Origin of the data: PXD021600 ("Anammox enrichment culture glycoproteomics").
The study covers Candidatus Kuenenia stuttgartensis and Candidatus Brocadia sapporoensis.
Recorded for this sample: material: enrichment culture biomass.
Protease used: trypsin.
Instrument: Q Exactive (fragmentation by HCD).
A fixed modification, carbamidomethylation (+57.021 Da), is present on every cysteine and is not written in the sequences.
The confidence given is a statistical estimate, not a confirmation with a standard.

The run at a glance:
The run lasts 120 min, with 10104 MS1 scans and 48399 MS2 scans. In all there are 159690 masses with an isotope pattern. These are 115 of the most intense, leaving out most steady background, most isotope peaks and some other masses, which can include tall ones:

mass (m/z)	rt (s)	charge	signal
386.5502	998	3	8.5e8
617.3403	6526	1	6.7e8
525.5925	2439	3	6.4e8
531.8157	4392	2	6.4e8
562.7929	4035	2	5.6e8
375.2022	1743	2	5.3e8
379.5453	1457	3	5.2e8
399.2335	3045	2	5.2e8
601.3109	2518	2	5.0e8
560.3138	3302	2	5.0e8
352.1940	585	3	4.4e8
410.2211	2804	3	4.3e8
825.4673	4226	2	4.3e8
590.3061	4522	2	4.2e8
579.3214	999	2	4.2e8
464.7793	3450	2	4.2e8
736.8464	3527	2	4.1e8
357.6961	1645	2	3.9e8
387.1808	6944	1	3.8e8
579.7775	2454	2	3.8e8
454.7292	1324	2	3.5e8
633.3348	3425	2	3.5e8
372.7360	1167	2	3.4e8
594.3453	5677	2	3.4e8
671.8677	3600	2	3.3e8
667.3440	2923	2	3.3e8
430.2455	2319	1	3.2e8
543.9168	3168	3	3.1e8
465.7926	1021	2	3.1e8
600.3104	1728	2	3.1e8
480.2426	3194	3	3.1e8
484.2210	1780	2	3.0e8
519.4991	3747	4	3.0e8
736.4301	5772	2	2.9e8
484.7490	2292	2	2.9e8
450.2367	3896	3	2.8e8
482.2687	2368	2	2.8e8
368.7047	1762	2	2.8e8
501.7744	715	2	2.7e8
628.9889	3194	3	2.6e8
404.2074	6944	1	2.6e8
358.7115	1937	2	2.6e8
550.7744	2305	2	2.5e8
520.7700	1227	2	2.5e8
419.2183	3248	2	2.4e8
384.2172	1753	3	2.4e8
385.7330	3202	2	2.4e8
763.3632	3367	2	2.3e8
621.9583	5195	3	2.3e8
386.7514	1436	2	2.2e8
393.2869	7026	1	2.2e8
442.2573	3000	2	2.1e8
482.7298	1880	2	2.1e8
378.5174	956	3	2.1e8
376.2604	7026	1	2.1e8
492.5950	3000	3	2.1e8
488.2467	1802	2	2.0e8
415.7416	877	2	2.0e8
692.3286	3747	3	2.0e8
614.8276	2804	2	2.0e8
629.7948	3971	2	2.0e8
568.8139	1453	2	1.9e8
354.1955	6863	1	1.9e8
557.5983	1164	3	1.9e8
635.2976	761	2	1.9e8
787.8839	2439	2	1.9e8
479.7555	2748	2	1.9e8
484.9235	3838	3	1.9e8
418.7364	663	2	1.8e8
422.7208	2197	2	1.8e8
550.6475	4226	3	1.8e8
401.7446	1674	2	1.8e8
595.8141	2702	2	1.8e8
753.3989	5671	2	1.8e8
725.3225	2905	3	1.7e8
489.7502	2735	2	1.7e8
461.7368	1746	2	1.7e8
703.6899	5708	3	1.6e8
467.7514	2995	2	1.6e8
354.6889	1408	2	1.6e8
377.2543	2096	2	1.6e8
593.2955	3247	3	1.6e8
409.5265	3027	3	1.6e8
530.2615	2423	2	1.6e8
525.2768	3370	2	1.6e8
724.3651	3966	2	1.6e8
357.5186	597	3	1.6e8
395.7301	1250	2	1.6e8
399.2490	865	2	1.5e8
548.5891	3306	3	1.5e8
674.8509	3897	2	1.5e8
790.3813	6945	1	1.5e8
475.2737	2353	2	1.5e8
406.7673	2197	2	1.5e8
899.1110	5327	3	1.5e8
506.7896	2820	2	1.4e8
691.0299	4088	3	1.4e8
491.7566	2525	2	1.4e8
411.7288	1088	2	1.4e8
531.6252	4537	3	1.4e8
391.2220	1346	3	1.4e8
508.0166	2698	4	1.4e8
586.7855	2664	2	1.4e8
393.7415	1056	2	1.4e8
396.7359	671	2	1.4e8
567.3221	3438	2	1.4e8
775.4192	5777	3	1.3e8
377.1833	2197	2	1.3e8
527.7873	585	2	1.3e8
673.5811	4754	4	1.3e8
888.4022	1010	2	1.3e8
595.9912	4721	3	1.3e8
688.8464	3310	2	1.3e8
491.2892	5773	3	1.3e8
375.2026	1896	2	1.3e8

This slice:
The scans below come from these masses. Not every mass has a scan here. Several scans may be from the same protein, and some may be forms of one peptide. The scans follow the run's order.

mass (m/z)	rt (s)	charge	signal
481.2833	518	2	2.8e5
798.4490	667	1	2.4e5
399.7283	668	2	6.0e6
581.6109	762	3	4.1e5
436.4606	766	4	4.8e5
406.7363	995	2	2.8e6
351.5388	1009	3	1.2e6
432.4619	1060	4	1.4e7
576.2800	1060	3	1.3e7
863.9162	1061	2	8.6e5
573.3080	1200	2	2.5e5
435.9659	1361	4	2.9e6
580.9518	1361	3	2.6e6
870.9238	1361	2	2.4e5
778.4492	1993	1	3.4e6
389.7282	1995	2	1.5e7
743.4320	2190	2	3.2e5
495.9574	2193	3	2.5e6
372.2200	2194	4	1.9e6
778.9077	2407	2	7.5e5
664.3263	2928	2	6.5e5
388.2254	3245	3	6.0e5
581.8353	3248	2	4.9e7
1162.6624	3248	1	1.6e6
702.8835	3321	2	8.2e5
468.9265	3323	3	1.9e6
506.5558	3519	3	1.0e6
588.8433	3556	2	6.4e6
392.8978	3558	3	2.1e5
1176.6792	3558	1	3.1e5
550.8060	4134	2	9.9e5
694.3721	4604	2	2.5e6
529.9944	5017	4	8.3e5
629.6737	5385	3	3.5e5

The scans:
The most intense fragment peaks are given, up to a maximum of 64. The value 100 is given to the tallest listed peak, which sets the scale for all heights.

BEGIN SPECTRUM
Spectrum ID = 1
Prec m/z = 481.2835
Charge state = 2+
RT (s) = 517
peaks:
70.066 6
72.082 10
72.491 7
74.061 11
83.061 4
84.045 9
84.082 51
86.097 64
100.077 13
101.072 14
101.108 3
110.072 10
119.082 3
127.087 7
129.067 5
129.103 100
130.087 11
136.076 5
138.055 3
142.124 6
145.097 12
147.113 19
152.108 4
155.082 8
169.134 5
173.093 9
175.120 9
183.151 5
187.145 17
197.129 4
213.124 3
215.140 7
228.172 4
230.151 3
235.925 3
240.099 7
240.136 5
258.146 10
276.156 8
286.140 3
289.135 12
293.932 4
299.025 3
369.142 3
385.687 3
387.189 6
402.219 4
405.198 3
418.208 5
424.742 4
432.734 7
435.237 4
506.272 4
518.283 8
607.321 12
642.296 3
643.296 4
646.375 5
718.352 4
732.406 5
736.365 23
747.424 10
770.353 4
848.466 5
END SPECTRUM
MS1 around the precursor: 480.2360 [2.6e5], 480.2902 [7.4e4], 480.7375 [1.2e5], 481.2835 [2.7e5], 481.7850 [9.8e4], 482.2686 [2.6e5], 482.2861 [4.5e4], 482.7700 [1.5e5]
Peak labels: y1+ +K (147.113); y2+ +E (276.156); y3+ +E (405.198); y4+ +I (518.283); y5+ +K (646.375); y6+ +T (747.424); y7+ +T (848.466); y7++ (424.742); b2+ +LT (215.140); y1-H2O+ (129.103); y1-NH3+ (130.087); y2-H2O+ (258.146); y3-H2O+ (387.189); b2-H2O+ (197.129); a2+ (187.145); imm(T) (74.061); imm(E-H2O) (84.045); imm(K-NH3) (84.082); imm(L/I) (86.097); imm(K) (101.108)
Candidate sequences:
- LTTKIEEK [99%]
Protein: YfdX protein (kuste3993, Q1Q417, Kuenenia stuttgartiensis)

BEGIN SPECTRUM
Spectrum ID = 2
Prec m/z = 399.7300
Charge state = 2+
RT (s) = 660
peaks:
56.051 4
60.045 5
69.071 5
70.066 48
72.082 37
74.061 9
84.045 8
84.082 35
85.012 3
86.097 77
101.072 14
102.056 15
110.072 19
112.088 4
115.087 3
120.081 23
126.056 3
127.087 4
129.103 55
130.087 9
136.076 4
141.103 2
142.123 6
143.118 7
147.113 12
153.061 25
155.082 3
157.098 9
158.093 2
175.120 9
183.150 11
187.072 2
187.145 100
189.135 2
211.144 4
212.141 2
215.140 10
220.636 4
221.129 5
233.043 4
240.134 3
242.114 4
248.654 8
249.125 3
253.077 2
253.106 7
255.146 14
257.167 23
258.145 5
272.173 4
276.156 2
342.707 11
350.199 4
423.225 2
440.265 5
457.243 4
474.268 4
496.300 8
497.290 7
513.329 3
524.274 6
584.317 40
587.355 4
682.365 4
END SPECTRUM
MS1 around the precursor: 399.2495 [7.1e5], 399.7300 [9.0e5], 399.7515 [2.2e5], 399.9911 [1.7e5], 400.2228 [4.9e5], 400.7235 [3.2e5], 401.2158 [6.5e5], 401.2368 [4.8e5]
Peak labels: y1+ +R (175.120); y2+ +P (272.173); y4+ +PA (440.265); y4++ (220.636); y5+ +G (497.290); y6+ +S (584.317); b2+ +TI (215.140); y1-NH3+ (158.093); y2-NH3+ (255.146); a1+ (74.061); a2+ (187.145); internal GP-CO (127.087); internal GP (155.082); internal ISG-H2O (240.134); internal SGP (242.114); internal ISG (258.145); imm(S) (60.045); imm(P) (70.066); imm(L/I) (86.097); imm(R-NH3) (112.088)
Candidate sequences:
- TISGPAPR [98%]
Protein: Putative rieske (2Fe-2S) subunit of the bc1 complex (isp, Q1Q1H3, Kuenenia stuttgartiensis)

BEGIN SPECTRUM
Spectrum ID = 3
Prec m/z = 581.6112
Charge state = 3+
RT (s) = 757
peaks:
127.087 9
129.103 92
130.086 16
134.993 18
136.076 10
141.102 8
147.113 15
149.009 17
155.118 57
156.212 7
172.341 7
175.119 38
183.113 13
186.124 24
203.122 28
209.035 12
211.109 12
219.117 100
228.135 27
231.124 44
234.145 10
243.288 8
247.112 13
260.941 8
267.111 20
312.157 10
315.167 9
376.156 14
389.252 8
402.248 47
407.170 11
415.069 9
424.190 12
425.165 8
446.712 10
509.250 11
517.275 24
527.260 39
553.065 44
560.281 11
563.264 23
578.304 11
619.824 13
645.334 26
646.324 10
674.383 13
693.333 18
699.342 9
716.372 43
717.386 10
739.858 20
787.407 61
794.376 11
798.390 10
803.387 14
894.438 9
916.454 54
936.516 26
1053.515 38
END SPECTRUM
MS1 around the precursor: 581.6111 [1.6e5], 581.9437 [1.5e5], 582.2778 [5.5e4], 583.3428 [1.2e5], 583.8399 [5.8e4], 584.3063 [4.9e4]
Peak labels: y1+ +R (175.119); y3+ +NL (402.248); y4+ +D (517.275); y5+ +Q (645.334); y6+ +A (716.372); y7+ +A (787.407); y8+ +E (916.454); y9+ +H (1053.515); y9++ (527.260); y11++ +GK (619.824); y14++ +VEE (798.390); b2+ +M(ox)V (247.112); b3+ +E (376.156); y6-NH3+ (699.342); y13-H2O++ (739.858); b2-CH4SO+ (183.113); b3-CH4SO+ (312.157); a2+ (219.117); precursor-CH4SO+++ (560.281); internal GK (186.124); internal NL (228.135); internal HE (267.111); internal EGK (315.167)
Candidate sequences:
- M(ox)VEEGKHEAAQDNLR [99%]
Protein: YfdX protein (kuste3993, Q1Q417, Kuenenia stuttgartiensis)

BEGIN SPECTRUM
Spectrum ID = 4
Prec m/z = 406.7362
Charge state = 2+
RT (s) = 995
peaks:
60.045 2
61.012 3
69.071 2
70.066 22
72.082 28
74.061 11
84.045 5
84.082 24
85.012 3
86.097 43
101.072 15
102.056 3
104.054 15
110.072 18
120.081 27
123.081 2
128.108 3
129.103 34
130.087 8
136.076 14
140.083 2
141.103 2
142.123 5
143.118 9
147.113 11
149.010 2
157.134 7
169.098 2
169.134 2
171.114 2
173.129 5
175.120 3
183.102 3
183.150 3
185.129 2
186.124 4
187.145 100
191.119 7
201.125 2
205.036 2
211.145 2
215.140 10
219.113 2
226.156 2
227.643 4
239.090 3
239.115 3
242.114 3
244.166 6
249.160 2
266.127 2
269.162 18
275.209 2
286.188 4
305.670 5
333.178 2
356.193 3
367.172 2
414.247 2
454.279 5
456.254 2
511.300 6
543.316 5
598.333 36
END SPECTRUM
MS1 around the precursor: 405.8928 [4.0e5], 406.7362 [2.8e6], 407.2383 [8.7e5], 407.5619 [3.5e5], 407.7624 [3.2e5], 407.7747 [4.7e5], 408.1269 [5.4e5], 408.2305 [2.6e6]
Against scan 2, the neutral mass is about 14.01 Da heavier. Shared peaks include scan 2's b2+. Shifted by that mass, divided by the ion's charge: scan 2's y2+ to 286.188, y4+ to 454.279, y4++ to 227.643, y5+ to 511.300, y6+ to 598.333.
Peak labels: y2+ +PR(me) (286.188); y4+ +PA (454.279); y4++ (227.643); y5+ +G (511.300); y6+ +S (598.333); b2+ +TI (215.140); y2-NH3+ (269.162); a1+ (74.061); a2+ (187.145); internal PA-CO (141.103); internal PA (169.098); internal IS-CO (173.129); internal IS (201.125); internal SGP (242.114); imm(S) (60.045); imm(P) (70.066); imm(L/I) (86.097)
Candidate sequences:
- TISGPAPR(me) [70%]
Protein: Putative rieske (2Fe-2S) subunit of the bc1 complex (isp, Q1Q1H3, Kuenenia stuttgartiensis), if the peptide is right

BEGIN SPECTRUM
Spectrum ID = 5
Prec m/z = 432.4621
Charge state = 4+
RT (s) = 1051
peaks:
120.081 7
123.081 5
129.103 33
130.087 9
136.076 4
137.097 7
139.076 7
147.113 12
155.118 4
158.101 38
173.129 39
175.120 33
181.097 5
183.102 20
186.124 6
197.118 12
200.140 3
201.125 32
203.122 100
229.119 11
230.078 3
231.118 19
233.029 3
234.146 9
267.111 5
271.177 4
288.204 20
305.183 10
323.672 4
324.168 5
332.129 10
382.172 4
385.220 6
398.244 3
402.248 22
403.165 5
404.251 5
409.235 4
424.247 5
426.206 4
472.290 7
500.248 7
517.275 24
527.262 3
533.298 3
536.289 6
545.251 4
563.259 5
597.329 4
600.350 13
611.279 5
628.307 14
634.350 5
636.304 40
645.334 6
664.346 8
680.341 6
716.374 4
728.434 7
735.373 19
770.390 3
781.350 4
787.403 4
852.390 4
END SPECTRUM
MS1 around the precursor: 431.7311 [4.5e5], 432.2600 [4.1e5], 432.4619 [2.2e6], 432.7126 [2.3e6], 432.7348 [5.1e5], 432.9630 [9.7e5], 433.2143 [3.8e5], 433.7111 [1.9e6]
Against scan 3, this peptide measures about 15.99 Da lighter. Recurring here: scan 3's y1+, y3+, y4+, y5+, y6+, y7+ and y9++. Shifted by that mass: that scan's b2+ to 231.118.
Peak labels: y1+ +R (175.120); y2+ +L (288.204); y3+ +N (402.248); y4+ +D (517.275); y5+ +Q (645.334); y6+ +A (716.374); y7+ +A (787.403); y9++ +HE (527.262); b2+ +MV (231.118); y2-NH3+ (271.177); y3-NH3+ (385.220); y4-NH3+ (500.248); y5-NH3+ (628.307); y7-NH3+ (770.390); a2+ (203.122)
Candidate sequences:
- MVEEGKHEAAQDNLR [99%]
Protein: YfdX protein (kuste3993, Q1Q417, Kuenenia stuttgartiensis)

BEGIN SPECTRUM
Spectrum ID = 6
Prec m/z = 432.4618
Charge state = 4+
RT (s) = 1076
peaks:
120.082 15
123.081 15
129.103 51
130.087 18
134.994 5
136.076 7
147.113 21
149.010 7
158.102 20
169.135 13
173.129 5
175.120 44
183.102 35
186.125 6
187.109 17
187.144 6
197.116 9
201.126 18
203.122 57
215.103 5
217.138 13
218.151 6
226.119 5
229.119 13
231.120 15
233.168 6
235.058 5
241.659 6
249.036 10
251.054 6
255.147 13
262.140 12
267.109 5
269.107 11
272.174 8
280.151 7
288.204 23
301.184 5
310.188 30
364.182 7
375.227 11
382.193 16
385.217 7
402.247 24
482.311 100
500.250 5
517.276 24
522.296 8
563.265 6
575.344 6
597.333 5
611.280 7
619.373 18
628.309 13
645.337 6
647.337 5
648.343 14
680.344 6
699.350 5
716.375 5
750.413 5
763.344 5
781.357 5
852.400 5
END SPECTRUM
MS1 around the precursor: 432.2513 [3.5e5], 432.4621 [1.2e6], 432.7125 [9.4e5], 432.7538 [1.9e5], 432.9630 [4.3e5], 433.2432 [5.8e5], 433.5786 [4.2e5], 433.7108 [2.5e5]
The same precursor as scan 5 and at about the same time. Recurring here: scan 5's b2+, y1+, y2+, y3+, y4+, y5+ and y6+.
Peak labels: y1+ +R (175.120); y2+ +L (288.204); y3+ +N (402.247); y4+ +D (517.276); y5+ +Q (645.337); y6+ +A (716.375); b2+ +MV (231.120); y3-NH3+ (385.217); y4-NH3+ (500.250); y5-NH3+ (628.309); y6-NH3+ (699.350); a2+ (203.122)
Candidate sequences:
- MVEEGKHEAAQDNLR [99%]
Protein: YfdX protein (kuste3993, Q1Q417, Kuenenia stuttgartiensis)

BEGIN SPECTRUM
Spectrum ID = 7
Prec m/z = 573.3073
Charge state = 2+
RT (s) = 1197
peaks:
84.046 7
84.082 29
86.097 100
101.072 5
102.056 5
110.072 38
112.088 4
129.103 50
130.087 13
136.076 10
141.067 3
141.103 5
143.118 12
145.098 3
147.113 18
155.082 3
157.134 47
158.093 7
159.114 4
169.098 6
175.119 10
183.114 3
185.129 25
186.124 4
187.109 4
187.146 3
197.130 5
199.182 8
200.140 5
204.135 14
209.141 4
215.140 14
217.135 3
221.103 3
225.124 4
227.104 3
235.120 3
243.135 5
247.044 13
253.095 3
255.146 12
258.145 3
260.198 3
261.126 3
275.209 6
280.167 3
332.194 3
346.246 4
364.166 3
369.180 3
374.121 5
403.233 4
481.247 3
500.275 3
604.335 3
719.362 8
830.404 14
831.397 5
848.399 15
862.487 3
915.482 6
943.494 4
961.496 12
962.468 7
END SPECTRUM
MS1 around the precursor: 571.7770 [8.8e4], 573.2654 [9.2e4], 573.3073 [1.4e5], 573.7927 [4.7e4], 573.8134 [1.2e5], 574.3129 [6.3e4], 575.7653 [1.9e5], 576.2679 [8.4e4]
Peak labels: y1+ +K (147.113); y2+ +K (275.209); y3+ +A (346.246); y5+ +EE (604.335); y6+ +D (719.362); y7+ +E (848.399); y8+ +L (961.496); y8++ (481.247); b2+ +AL (185.129); y1-H2O+ (129.103); y1-NH3+ (130.087); a2+ (157.134); internal AK (200.140); internal LE-CO (215.140); internal LE-H2O (225.124); internal LE (243.135); internal EDE (374.121); imm(E-H2O) (84.046); imm(K-NH3) (84.082); imm(L/I) (86.097); imm(E) (102.056)
Candidate sequences:
- ALLEDEEAKK [99%]
Protein: YfdX protein (kuste3993, Q1Q417, Kuenenia stuttgartiensis)

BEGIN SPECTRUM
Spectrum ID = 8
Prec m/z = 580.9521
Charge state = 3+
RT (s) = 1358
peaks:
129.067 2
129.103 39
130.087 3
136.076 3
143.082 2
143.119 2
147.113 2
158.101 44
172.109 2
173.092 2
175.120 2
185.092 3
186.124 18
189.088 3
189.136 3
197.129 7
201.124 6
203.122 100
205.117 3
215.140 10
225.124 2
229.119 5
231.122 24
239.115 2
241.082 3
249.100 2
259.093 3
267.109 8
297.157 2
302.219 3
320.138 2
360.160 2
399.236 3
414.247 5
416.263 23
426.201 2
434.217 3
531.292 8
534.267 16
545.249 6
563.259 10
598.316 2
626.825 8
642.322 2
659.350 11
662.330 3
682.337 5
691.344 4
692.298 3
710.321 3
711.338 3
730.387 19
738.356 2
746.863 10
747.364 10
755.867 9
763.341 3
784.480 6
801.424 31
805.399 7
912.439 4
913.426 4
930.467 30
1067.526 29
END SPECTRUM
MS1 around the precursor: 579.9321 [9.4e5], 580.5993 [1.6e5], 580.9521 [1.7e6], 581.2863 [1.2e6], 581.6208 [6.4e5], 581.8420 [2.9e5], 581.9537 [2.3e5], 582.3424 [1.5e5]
Relative to scan 5, the neutral mass is about 14.02 Da heavier. Shifted by that mass: scan 5's y1+ to 189.136, y2+ to 302.219, y3+ to 416.263, y4+ to 531.292, y5+ to 659.350.
Peak labels: y1+ +R(me) (189.136); y2+ +L (302.219); y3+ +N (416.263); y4+ +D (531.292); y5+ +Q (659.350); y6+ +A (730.387); y7+ +A (801.424); y8+ +E (930.467); y9+ +H (1067.526); y9++ (534.267); y10++ +K (598.316); y11++ +G (626.825); y12++ +E (691.344); y13++ +E (755.867); y14++ +V (805.399); b3+ +MVE (360.160); y1-NH3+ (172.109); y3-NH3+ (399.236); y5-NH3+ (642.322); y12-H2O++ (682.337); y13-H2O++ (746.863); a2+ (203.122); internal AA (143.082); internal GK (186.124); internal VE-CO (201.124); internal VE (229.119); internal HE-CO (239.115); internal EE-H2O (241.082); internal HE-H2O (249.100); internal EE (259.093); internal HE (267.109); y13-H2O++ iso1 (747.364)
Candidate sequences:
- MVEEGKHEAAQDNLR(me) [90%]
Protein: YfdX protein (kuste3993, Q1Q417, Kuenenia stuttgartiensis)

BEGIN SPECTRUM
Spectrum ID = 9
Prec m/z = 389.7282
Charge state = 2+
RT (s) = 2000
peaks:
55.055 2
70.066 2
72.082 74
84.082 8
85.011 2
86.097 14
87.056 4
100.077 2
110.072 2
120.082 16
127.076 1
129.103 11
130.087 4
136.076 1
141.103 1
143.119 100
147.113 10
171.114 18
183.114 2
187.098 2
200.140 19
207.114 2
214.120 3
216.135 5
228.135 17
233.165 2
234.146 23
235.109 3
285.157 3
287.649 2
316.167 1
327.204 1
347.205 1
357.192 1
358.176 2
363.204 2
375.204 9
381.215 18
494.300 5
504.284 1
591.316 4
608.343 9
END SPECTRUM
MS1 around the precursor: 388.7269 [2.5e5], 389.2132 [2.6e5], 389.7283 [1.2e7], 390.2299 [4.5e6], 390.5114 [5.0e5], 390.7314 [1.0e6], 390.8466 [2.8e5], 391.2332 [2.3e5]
Peak labels: y1+ +K (147.113); y2+ +S (234.146); y3+ +F (381.215); y4+ +L (494.300); y5+ +N (608.343); b2+ +AV (171.114); b3+ +N (285.157); y1-H2O+ (129.103); y1-NH3+ (130.087); y2-H2O+ (216.135); y3-H2O+ (363.204); y5-NH3+ (591.316); a2+ (143.119); internal NL-CO (200.140); internal FS-CO (207.114); internal VN (214.120); internal NL (228.135); internal FS (235.109); internal VNL (327.204); internal NLF (375.204); imm(V) (72.082); imm(K-NH3) (84.082); imm(L/I) (86.097); imm(N) (87.056); imm(F) (120.082)
Candidate sequences:
- AVNLFSK [99%]
Protein: YfdX protein (kuste3993, Q1Q417, Kuenenia stuttgartiensis)

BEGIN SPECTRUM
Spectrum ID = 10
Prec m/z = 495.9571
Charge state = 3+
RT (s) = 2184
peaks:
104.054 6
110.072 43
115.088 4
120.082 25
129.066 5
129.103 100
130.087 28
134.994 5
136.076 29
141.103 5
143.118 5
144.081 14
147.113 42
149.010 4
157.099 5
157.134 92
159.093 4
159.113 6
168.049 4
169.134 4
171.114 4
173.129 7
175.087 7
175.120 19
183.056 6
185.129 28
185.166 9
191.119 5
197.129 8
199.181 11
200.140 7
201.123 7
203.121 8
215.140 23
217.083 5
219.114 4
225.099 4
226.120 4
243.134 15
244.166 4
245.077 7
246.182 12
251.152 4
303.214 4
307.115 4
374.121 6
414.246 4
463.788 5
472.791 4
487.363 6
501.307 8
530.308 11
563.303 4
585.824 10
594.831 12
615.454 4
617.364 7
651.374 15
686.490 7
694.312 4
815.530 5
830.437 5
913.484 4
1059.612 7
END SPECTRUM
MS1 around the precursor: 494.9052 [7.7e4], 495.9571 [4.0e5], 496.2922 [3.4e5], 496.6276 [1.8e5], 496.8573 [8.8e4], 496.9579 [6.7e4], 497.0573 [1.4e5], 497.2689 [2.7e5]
Compared with scan 7, this peptide measures about 340.25 Da heavier. Recurring here: that scan's b2+ and y1+. Shifted by that mass, divided by the ion's charge: scan 7's y2+ to 615.454 (y5+ here), y3+ to 686.490 (y6+ here), y6+ to 1059.612 (y9+ here), y8++ to 651.374 (y11++ here).
Peak labels: y1+ +K (147.113); y2+ +V (246.182); y4+ +KI (487.363); y5+ +K (615.454); y6+ +A (686.490); y7+ +E (815.530); y8++ +E (472.791); y9+ +D (1059.612); y9++ (530.308); y10++ +E (594.831); y11++ +L (651.374); b2+ +AL (185.129); y1-H2O+ (129.103); y1-NH3+ (130.087); y8-H2O++ (463.788); y10-H2O++ (585.824); a2+ (157.134); internal EDE (374.121)
Candidate sequences:
- ALLEDEEAKKIVK [99%]
Protein: YfdX protein (kuste3993, Q1Q417, Kuenenia stuttgartiensis)

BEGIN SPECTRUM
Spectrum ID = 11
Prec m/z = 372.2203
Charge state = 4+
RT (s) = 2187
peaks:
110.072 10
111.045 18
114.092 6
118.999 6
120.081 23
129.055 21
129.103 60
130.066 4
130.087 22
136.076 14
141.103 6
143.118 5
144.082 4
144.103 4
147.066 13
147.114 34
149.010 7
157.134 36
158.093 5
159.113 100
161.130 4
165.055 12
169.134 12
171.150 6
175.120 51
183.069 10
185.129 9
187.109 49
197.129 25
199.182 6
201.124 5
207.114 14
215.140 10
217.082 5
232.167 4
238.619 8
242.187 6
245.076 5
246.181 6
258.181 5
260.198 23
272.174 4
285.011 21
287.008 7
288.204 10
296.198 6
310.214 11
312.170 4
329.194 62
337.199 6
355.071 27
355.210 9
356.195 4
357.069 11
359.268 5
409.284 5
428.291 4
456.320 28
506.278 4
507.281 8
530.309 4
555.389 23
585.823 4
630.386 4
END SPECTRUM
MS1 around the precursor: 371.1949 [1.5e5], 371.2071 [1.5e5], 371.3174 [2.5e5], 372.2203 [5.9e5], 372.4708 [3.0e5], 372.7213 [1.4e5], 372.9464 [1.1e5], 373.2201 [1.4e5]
Same neutral mass as scan 10, at another charge and at about the same time. Shared peaks include that scan's b2+, y1+, y2+ and y9++.
Peak labels: y1+ +K (147.114); y2+ +V (246.181); y3+ +I (359.268); y9++ (530.309); b2+ +AL (185.129); y1-H2O+ (129.103); y1-NH3+ (130.087); y10-H2O++ (585.823); a2+ (157.134)
Candidate sequences:
- ALLEDEEAKKIVK [90%]
Protein: YfdX protein (kuste3993, Q1Q417, Kuenenia stuttgartiensis)

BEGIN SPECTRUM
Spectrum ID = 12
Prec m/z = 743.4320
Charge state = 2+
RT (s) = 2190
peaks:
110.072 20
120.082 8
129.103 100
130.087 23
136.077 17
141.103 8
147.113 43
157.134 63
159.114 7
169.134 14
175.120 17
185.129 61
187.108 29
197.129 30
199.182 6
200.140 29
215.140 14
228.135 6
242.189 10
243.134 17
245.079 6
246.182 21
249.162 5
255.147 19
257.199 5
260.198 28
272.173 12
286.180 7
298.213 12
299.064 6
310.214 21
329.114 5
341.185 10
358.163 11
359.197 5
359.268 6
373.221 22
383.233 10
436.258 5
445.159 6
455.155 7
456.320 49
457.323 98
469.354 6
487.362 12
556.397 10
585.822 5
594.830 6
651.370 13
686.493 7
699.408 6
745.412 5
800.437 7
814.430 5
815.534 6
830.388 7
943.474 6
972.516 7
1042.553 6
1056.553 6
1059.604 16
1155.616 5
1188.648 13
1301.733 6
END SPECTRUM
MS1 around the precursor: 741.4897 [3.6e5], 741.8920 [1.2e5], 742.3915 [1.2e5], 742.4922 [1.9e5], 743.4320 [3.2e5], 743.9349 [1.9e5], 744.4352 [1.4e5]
The same neutral mass as scan 10, at another charge and at about the same time. Recurring here: that scan's y1+, y2+, y4+, y6+, y7+, y9+, y10++ and y11++.
Peak labels: y1+ +K (147.113); y2+ +V (246.182); y3+ +I (359.268); y4+ +K (487.362); y6+ +AK (686.493); y7+ +E (815.534); y9+ +DE (1059.604); y10+ +E (1188.648); y10++ (594.830); y11+ +L (1301.733); y11++ (651.370); b2+ +AL (185.129); b3+ +L (298.213); y1-H2O+ (129.103); y1-NH3+ (130.087); y4-H2O+ (469.354); y10-H2O++ (585.822); y12-NH3++ (699.408); a2+ (157.134); internal LED (358.163); internal DEEA (445.159)
Candidate sequences:
- ALLEDEEAKKIVK [99%]
Protein: YfdX protein (kuste3993, Q1Q417, Kuenenia stuttgartiensis)

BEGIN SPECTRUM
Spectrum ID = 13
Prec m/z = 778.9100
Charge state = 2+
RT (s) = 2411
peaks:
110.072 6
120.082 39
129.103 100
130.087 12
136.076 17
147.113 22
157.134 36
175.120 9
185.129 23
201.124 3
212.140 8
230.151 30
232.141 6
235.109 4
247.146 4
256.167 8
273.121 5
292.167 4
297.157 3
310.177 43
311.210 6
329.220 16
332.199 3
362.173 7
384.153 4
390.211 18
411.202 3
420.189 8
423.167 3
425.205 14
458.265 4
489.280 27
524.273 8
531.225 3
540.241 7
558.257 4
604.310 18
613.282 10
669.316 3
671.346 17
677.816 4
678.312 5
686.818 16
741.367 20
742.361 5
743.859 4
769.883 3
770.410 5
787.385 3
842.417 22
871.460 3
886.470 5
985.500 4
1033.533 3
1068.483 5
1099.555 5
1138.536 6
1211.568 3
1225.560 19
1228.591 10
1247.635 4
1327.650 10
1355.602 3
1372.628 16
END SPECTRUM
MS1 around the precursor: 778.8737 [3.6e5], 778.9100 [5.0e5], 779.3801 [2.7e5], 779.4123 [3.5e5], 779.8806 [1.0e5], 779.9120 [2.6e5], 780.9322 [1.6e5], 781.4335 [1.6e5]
Peak labels: y1+ +K (147.113); y2+ +Y (310.177); y3+ +D (425.205); y4+ +V (524.273); y5+ +F (671.346); y6+ +V (770.410); y7+ +T (871.460); y8+ +N (985.500); y9+ +N (1099.555); y10+ +E (1228.591); y11+ +V (1327.650); b2+ +TK (230.151); b3+ +V (329.220); b4+ +E (458.265); b8+ (886.470); b9+ +F (1033.533); b11+ +VD (1247.635); y1-H2O+ (129.103); y1-NH3+ (130.087); y2-H2O+ (292.167); y10-NH3+ (1211.568); b2-H2O+ (212.140); b3-H2O+ (311.210); b6-NH3+ (669.316); internal FVD (362.173); imm(F) (120.082); imm(Y) (136.076)
Candidate sequences:
- TKVENNTVFVDYK [90%]
Protein: Putative rieske (2Fe-2S) subunit of the bc1 complex (isp, Q1Q1H3, Kuenenia stuttgartiensis)

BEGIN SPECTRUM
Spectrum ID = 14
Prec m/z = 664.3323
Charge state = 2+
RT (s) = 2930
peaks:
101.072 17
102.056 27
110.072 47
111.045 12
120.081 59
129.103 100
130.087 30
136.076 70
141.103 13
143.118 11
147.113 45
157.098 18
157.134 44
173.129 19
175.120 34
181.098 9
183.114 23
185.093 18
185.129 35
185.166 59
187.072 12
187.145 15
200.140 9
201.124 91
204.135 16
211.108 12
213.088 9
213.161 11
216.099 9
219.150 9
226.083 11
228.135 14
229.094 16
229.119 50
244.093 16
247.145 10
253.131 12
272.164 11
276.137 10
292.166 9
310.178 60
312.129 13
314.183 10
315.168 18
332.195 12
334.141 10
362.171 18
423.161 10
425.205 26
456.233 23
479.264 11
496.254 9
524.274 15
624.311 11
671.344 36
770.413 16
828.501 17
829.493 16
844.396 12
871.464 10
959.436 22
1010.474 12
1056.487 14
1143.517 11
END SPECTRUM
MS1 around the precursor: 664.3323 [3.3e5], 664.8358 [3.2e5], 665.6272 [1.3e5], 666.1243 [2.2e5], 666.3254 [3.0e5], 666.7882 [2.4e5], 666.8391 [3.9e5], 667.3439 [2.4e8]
Against scan 13, the neutral mass is about 229.16 Da lighter. Shared peaks include scan 13's y1+, y2+, y3+, y4+, y5+, y6+ and y7+.
Peak labels: y1+ +K (147.113); y2+ +Y (310.178); y3+ +D (425.205); y4+ +V (524.274); y5+ +F (671.344); y6+ +V (770.413); y7+ +T (871.464); b2+ +VE (229.119); y1-H2O+ (129.103); y1-NH3+ (130.087); y2-H2O+ (292.166); b2-H2O+ (211.108); a2+ (201.124); a3+ (315.168); internal FVD (362.171); imm(E) (102.056); imm(F) (120.081); imm(Y) (136.076)
Candidate sequences:
- VENNTVFVDYK [99%]
Protein: Putative rieske (2Fe-2S) subunit of the bc1 complex (isp, Q1Q1H3, Kuenenia stuttgartiensis)

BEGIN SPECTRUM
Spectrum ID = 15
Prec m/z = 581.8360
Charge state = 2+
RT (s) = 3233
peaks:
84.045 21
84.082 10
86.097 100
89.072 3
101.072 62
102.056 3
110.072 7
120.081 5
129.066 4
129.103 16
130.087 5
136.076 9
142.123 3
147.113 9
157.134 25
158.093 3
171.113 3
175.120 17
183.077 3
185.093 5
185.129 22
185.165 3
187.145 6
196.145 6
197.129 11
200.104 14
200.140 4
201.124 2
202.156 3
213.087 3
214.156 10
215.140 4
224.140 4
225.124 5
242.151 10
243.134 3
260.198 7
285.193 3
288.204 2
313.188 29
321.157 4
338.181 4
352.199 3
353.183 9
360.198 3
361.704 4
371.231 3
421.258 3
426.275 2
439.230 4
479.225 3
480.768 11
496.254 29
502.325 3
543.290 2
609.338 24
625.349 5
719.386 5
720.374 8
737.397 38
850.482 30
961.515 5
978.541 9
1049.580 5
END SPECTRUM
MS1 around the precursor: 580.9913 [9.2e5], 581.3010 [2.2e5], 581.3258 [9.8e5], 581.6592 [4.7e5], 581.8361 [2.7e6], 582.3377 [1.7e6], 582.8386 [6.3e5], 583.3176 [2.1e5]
Peak labels: y1+ +R (175.120); y2+ +Y (338.181); y3+ +T (439.230); y4+ +G (496.254); y5+ +L (609.338); y6+ +Q (737.397); y7+ +I (850.482); y8+ +Q (978.541); y9+ +A (1049.580); b2+ +LA (185.129); b3+ +Q (313.188); b4+ +I (426.275); y1-NH3+ (158.093); y2-NH3+ (321.157); y4-NH3+ (479.225); y6-H2O+ (719.386); y6-NH3+ (720.374); y6-H2O++ (360.198); y8-NH3+ (961.515); y8-H2O++ (480.768); a2+ (157.134); a3+ (285.193); internal LG (171.113); internal AQ (200.104); internal QI-CO (214.156); internal QI (242.151); imm(Q-NH3) (84.045); imm(L/I) (86.097); imm(Q) (101.072); imm(Y) (136.076)
Candidate sequences:
- LAQIQLGTYR [99%]
Protein: YfdX protein (kuste3993, Q1Q417, Kuenenia stuttgartiensis)

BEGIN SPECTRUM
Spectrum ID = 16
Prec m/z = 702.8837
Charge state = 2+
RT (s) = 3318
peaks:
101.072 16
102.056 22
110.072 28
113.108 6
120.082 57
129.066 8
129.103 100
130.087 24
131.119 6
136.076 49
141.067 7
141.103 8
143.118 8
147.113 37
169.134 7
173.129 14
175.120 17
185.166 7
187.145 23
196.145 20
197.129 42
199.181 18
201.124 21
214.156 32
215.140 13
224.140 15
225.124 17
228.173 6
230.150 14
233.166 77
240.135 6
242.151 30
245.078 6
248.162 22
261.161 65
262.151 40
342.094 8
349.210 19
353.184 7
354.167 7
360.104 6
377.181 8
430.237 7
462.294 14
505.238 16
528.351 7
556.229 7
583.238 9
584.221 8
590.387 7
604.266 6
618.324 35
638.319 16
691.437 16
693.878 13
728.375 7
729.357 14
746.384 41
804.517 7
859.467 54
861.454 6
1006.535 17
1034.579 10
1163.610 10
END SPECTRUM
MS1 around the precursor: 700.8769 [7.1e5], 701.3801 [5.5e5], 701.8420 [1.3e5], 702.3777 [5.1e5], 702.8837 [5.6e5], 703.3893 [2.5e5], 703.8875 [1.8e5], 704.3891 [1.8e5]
Peak labels: y1+ +K (147.113); y2+ +T (248.162); y3+ +T (349.210); y4+ +L (462.294); y5+ +K (590.387); y6+ +T (691.437); y7+ +I (804.517); y9+ +DD (1034.579); y10+ +E (1163.610); b2+ +QL (242.151); y1-H2O+ (129.103); y1-NH3+ (130.087); y2-H2O+ (230.150); b2-H2O+ (224.140); b2-NH3+ (225.124); b3-H2O+ (353.184); b3-NH3+ (354.167); b5-H2O+ (583.238); b5-NH3+ (584.221); a1+ (101.072); a2+ (214.156); precursor-H2O++ (693.878); internal EDD-H2O (342.094); internal EDD (360.104); imm(E) (102.056)
Candidate sequences:
- QLEDDITKLTTK [99%]
Protein: YfdX protein (kuste3993, Q1Q417, Kuenenia stuttgartiensis)

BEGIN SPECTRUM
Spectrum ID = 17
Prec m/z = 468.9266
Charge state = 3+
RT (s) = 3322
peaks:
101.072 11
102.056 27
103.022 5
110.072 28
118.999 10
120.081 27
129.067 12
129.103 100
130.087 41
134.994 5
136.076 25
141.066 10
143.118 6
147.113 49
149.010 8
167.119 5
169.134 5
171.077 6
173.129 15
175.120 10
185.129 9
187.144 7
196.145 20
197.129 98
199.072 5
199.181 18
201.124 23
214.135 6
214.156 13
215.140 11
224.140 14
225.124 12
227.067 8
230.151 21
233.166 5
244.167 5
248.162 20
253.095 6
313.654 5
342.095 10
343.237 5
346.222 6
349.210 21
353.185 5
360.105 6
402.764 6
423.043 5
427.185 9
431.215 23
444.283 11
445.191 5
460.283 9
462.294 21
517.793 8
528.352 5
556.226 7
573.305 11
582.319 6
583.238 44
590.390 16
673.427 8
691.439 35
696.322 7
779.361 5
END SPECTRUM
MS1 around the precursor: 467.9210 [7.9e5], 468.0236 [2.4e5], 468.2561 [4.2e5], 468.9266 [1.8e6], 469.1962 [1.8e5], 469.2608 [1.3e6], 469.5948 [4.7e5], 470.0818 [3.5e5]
The same neutral mass as scan 16, at another charge and at about the same time. The peaks in common include scan 16's y1+, y2+, y3+, y4+, y5+ and y6+.
Peak labels: y1+ +K (147.113); y2+ +T (248.162); y3+ +T (349.210); y4+ +L (462.294); y5+ +K (590.390); y6+ +T (691.439); y6++ (346.222); y7++ +I (402.764); y8++ +D (460.283); y9++ +D (517.793); y10++ +E (582.319); y1-H2O+ (129.103); y1-NH3+ (130.087); y2-H2O+ (230.151); y4-H2O+ (444.283); y6-H2O+ (673.427); y10-H2O++ (573.305); b2-H2O+ (224.140); b2-NH3+ (225.124); b3-H2O+ (353.185); b5-H2O+ (583.238); b6-H2O+ (696.322); a1+ (101.072); a2+ (214.156); internal EDD-H2O (342.095); internal ITK (343.237); internal EDD (360.105); imm(E) (102.056)
Candidate sequences:
- QLEDDITKLTTK [99%]
Protein: YfdX protein (kuste3993, Q1Q417, Kuenenia stuttgartiensis)

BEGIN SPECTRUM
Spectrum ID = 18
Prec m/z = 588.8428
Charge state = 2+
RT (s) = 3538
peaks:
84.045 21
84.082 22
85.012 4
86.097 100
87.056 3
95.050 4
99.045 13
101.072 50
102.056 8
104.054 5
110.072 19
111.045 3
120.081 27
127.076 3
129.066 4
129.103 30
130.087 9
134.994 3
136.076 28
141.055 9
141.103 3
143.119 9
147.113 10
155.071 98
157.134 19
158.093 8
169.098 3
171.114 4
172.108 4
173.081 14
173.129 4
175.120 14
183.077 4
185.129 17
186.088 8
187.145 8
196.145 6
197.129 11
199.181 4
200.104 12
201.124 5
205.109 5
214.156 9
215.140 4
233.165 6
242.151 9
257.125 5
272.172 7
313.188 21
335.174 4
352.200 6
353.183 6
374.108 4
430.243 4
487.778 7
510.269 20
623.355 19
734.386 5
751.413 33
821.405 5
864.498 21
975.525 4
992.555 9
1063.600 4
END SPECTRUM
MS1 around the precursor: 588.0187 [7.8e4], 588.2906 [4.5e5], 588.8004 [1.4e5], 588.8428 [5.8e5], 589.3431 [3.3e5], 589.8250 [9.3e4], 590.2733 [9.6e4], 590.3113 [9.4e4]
Peak labels: y2+ +YR(me) (352.200); y4+ +GT (510.269); y5+ +L (623.355); y6+ +Q (751.413); y7+ +I (864.498); y8+ +Q (992.555); y9+ +A (1063.600); b2+ +LA (185.129); b3+ +Q (313.188); y1-NH3+ (172.108); y2-NH3+ (335.174); y6-NH3+ (734.386); y8-NH3+ (975.525); y8-H2O++ (487.778); a2+ (157.134); imm(Q-NH3) (84.045); imm(L/I) (86.097); imm(Q) (101.072); imm(Y) (136.076)
Candidate sequences:
- LAQIQLGTYR(me) [40%]
Protein: YfdX protein (kuste3993, Q1Q417, Kuenenia stuttgartiensis), if the peptide is right

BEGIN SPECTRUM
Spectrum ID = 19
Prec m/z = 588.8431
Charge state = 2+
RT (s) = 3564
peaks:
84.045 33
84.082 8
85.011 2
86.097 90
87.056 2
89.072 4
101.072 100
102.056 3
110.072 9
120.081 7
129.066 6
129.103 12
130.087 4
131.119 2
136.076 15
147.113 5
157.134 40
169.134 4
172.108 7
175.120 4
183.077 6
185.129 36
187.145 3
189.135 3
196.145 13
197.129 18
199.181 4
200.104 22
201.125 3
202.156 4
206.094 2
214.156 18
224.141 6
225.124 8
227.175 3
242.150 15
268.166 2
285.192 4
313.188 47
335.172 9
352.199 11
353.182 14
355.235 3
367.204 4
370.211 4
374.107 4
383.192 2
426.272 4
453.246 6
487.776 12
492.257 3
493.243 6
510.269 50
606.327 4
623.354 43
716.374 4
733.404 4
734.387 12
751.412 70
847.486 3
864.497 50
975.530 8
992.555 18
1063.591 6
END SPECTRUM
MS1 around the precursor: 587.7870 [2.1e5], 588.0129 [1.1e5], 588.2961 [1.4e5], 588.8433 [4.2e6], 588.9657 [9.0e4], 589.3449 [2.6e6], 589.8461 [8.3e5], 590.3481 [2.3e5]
Compared with scan 15, the neutral mass is about 14.01 Da heavier. The peaks in common include that scan's b2+, b3+ and b4+. Shifted by that mass: that scan's y1+ to 189.135, y2+ to 352.199, y3+ to 453.246, y4+ to 510.269, y5+ to 623.354.
Peak labels: y1+ +R(me) (189.135); y2+ +Y (352.199); y3+ +T (453.246); y4+ +G (510.269); y5+ +L (623.354); y6+ +Q (751.412); y7+ +I (864.497); y8+ +Q (992.555); y9+ +A (1063.591); b2+ +LA (185.129); b3+ +Q (313.188); b4+ +I (426.272); y1-NH3+ (172.108); y2-NH3+ (335.172); y4-H2O+ (492.257); y4-NH3+ (493.243); y5-NH3+ (606.327); y6-H2O+ (733.404); y6-NH3+ (734.387); y6-H2O++ (367.204); y8-NH3+ (975.530); y8-H2O++ (487.776); a2+ (157.134); a3+ (285.192); internal AQ (200.104); internal QI-CO (214.156); internal QI (242.150); internal IQL (355.235); internal QIQ (370.211); imm(Q-NH3) (84.045); imm(L/I) (86.097); imm(Q) (101.072); imm(Y) (136.076)
Candidate sequences:
- LAQIQLGTYR(me) [90%]
Protein: YfdX protein (kuste3993, Q1Q417, Kuenenia stuttgartiensis)

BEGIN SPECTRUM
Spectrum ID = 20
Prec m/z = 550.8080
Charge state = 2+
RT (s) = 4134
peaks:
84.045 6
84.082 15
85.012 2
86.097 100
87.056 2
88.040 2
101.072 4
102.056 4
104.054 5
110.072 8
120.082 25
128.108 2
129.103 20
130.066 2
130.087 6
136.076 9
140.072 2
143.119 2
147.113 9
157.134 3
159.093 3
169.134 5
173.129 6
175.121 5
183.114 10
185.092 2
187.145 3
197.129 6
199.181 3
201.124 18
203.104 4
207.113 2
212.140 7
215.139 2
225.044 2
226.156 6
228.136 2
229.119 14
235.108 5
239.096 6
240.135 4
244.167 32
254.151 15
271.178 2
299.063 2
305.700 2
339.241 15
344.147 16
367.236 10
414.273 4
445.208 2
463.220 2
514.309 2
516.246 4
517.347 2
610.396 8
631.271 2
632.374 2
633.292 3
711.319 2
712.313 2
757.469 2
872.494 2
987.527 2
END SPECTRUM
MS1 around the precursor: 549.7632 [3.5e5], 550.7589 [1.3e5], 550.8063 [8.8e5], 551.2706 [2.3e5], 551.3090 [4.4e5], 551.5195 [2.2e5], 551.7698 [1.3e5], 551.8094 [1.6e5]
Peak labels: y1+ +K (147.113); y2+ +P (244.167); y4+ +GI (414.273); y6+ +PV (610.396); y6++ (305.700); y7+ +F (757.469); y8+ +D (872.494); y9+ +D (987.527); b2+ +LD (229.119); b3+ +D (344.147); y1-H2O+ (129.103); y1-NH3+ (130.087); y2-H2O+ (226.156); y3-H2O+ (339.241); a2+ (201.124); internal PV-CO (169.134); internal PV (197.129); internal PVG (254.151); internal PVGI (367.236); imm(K-NH3) (84.082); imm(L/I) (86.097); imm(D) (88.040); imm(F) (120.082)
Candidate sequences:
- LDDFPVGIPK [99%]
Protein: Putative rieske (2Fe-2S) subunit of the bc1 complex (isp, Q1Q1H3, Kuenenia stuttgartiensis)

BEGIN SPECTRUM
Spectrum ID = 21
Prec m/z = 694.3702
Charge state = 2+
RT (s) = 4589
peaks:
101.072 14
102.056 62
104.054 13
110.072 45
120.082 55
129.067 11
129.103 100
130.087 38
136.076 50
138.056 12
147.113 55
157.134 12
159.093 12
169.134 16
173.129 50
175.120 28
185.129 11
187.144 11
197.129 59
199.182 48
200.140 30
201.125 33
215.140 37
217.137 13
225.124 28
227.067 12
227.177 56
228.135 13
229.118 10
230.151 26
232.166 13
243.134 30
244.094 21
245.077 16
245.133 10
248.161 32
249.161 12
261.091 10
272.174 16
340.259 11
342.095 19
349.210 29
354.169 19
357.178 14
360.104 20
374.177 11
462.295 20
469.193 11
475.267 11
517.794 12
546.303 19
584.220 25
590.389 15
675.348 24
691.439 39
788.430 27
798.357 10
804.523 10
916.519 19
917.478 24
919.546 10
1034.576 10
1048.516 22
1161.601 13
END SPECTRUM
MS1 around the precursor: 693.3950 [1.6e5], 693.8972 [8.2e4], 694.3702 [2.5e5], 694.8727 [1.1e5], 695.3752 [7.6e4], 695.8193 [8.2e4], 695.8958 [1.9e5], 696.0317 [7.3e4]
Compared with scan 16, the neutral mass is about 17.03 Da lighter. Shared peaks include scan 16's y1+, y2+, y3+, y4+, y5+, y6+, y7+ and y9+. Moved by the same mass: that scan's b2+ to 225.124.
Peak labels: y1+ +K (147.113); y2+ +T (248.161); y3+ +T (349.210); y4+ +L (462.295); y5+ +K (590.389); y6+ +T (691.439); y7+ +I (804.523); y8+ +D (919.546); y9+ +D (1034.576); y9++ (517.794); b2+ +(pyro)-QL (225.124); b3+ +E (354.169); b4+ +D (469.193); b5+ +D (584.220); b7+ +IT (798.357); y1-H2O+ (129.103); y1-NH3+ (130.087); y2-H2O+ (230.151); a2+ (197.129); internal EDD-H2O (342.095); internal EDD (360.104); imm(Q) (101.072); imm(E) (102.056)
Candidate sequences:
- (pyro)-QLEDDITKLTTK [99%]
Protein: YfdX protein (kuste3993, Q1Q417, Kuenenia stuttgartiensis)

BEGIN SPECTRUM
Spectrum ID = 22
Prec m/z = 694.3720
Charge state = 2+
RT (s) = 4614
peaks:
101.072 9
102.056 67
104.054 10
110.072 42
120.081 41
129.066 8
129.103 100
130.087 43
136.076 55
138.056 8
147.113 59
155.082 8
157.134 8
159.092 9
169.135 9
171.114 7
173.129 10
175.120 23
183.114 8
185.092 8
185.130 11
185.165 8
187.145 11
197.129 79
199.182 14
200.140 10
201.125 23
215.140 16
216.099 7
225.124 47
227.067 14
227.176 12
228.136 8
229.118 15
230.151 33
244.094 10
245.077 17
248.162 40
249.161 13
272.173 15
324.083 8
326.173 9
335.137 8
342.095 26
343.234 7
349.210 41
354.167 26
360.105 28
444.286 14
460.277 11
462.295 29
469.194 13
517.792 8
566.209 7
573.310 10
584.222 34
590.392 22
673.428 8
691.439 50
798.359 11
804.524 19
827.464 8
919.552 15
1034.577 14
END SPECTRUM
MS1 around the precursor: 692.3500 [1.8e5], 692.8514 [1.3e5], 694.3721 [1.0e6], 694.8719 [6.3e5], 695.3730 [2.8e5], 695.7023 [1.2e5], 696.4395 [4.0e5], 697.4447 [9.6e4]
Same precursor as scan 21 and at about the same time. Shared peaks include scan 21's y3+, y4+, y5+, y6+, y7+, y8+, y9+ and y9++.
Peak labels: y1+ +K (147.113); y2+ +T (248.162); y3+ +T (349.210); y4+ +L (462.295); y5+ +K (590.392); y6+ +T (691.439); y7+ +I (804.524); y8+ +D (919.552); y8++ (460.277); y9+ +D (1034.577); y9++ (517.792); b2+ +(pyro)-QL (225.124); b3+ +E (354.167); b4+ +D (469.194); b5+ +D (584.222); b7+ +IT (798.359); y1-H2O+ (129.103); y1-NH3+ (130.087); y2-H2O+ (230.151); y4-H2O+ (444.286); y6-H2O+ (673.428); y10-H2O++ (573.310); b5-H2O+ (566.209); a2+ (197.129); a3+ (326.173); internal IT-CO (187.145); internal DI-CO (201.125); internal IT (215.140); internal ED-H2O (227.067); internal DI (229.118); internal ED (245.077); internal EDD-H2O (342.095); internal ITK (343.234); internal EDD (360.105); imm(Q) (101.072); imm(E) (102.056)
Candidate sequences:
- (pyro)-QLEDDITKLTTK [99%]
Protein: YfdX protein (kuste3993, Q1Q417, Kuenenia stuttgartiensis)

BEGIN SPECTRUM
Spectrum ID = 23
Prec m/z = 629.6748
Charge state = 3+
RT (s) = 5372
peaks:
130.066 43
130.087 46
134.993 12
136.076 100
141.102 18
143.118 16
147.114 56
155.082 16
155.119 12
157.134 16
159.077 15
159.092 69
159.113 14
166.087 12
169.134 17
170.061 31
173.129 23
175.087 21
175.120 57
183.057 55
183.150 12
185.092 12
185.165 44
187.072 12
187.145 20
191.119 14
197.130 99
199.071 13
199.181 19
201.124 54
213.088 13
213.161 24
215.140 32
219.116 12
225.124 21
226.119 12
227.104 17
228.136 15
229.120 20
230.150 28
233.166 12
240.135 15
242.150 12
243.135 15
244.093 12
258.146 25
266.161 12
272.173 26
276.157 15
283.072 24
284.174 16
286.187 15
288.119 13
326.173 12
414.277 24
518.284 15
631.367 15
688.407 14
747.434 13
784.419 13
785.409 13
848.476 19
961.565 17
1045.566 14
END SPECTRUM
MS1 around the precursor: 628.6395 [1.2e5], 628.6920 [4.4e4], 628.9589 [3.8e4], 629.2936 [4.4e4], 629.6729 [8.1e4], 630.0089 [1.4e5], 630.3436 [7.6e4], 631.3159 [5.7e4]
Compared with scan 22, this peptide measures about 499.27 Da heavier. Shared peaks include scan 22's b2+ and y1+. Moved by the same mass: scan 22's y2+ to 747.434 (y6+ here), y3+ to 848.476 (y7+ here), y4+ to 961.565 (y8+ here).
Peak labels: y1+ +K (147.114); y2+ +E (276.157); y4+ +IE (518.284); y6+ +TK (747.434); y7+ +T (848.476); y8+ +L (961.565); b2+ +(pyro)-QL (225.124); y1-NH3+ (130.087); y2-H2O+ (258.146); a2+ (197.130); a3+ (326.173)
Candidate sequences:
- (pyro)-QLEDDITKLTTKIEEK [90%]
Protein: YfdX protein (kuste3993, Q1Q417, Kuenenia stuttgartiensis)

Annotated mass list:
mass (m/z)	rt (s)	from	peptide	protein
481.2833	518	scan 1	LTTKIEEK	YfdX protein (Q1Q417)
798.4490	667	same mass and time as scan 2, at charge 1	TISGPAPR	isp
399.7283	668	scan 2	TISGPAPR	isp
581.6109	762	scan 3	M(ox)VEEGKHEAAQDNLR	YfdX protein (Q1Q417)
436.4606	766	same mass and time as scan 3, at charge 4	M(ox)VEEGKHEAAQDNLR	YfdX protein (Q1Q417)
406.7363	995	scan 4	TISGPAPR(me) (uncertain)	isp, if the peptide is right
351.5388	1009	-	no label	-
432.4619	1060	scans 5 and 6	MVEEGKHEAAQDNLR	YfdX protein (Q1Q417)
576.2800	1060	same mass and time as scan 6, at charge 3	MVEEGKHEAAQDNLR	YfdX protein (Q1Q417)
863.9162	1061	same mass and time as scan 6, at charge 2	MVEEGKHEAAQDNLR	YfdX protein (Q1Q417)
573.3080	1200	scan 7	ALLEDEEAKK	YfdX protein (Q1Q417)
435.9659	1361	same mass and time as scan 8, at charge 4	MVEEGKHEAAQDNLR(me)	YfdX protein (Q1Q417)
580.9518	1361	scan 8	MVEEGKHEAAQDNLR(me)	YfdX protein (Q1Q417)
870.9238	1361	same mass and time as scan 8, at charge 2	MVEEGKHEAAQDNLR(me)	YfdX protein (Q1Q417)
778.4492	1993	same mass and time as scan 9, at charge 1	AVNLFSK	YfdX protein (Q1Q417)
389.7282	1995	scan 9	AVNLFSK	YfdX protein (Q1Q417)
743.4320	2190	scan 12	ALLEDEEAKKIVK	YfdX protein (Q1Q417)
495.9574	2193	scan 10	ALLEDEEAKKIVK	YfdX protein (Q1Q417)
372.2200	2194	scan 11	ALLEDEEAKKIVK	YfdX protein (Q1Q417)
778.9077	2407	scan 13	TKVENNTVFVDYK	isp
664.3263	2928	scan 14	VENNTVFVDYK	isp
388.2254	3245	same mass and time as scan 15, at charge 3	LAQIQLGTYR	YfdX protein (Q1Q417)
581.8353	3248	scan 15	LAQIQLGTYR	YfdX protein (Q1Q417)
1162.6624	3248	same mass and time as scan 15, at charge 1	LAQIQLGTYR	YfdX protein (Q1Q417)
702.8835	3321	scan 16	QLEDDITKLTTK	YfdX protein (Q1Q417)
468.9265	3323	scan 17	QLEDDITKLTTK	YfdX protein (Q1Q417)
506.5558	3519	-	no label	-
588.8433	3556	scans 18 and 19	LAQIQLGTYR(me)	YfdX protein (Q1Q417)
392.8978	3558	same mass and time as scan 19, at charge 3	LAQIQLGTYR(me)	YfdX protein (Q1Q417)
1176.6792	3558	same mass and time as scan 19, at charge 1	LAQIQLGTYR(me)	YfdX protein (Q1Q417)
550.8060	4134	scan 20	LDDFPVGIPK	isp
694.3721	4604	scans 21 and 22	(pyro)-QLEDDITKLTTK	YfdX protein (Q1Q417)
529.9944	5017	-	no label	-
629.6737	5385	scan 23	(pyro)-QLEDDITKLTTKIEEK	YfdX protein (Q1Q417)

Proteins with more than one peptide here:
- Scans 1, 3, 5, 6, 7, 8, 9, 10, 11, 12, 15, 16, 17, 19, 21, 22 and 23: 8 peptides of YfdX protein (kuste3993, Q1Q417, Kuenenia stuttgartiensis). These scans cover residues 254-307 and 320-326 of its 345 residues. Scan 18 may belong here too.
- Scans 2, 13, 14 and 20: 4 peptides of Putative rieske (2Fe-2S) subunit of the bc1 complex (isp, Q1Q1H3, Kuenenia stuttgartiensis). These scans cover residues 53-62, 133-140 and 147-159 of its 162 residues. Scan 4 may belong here too.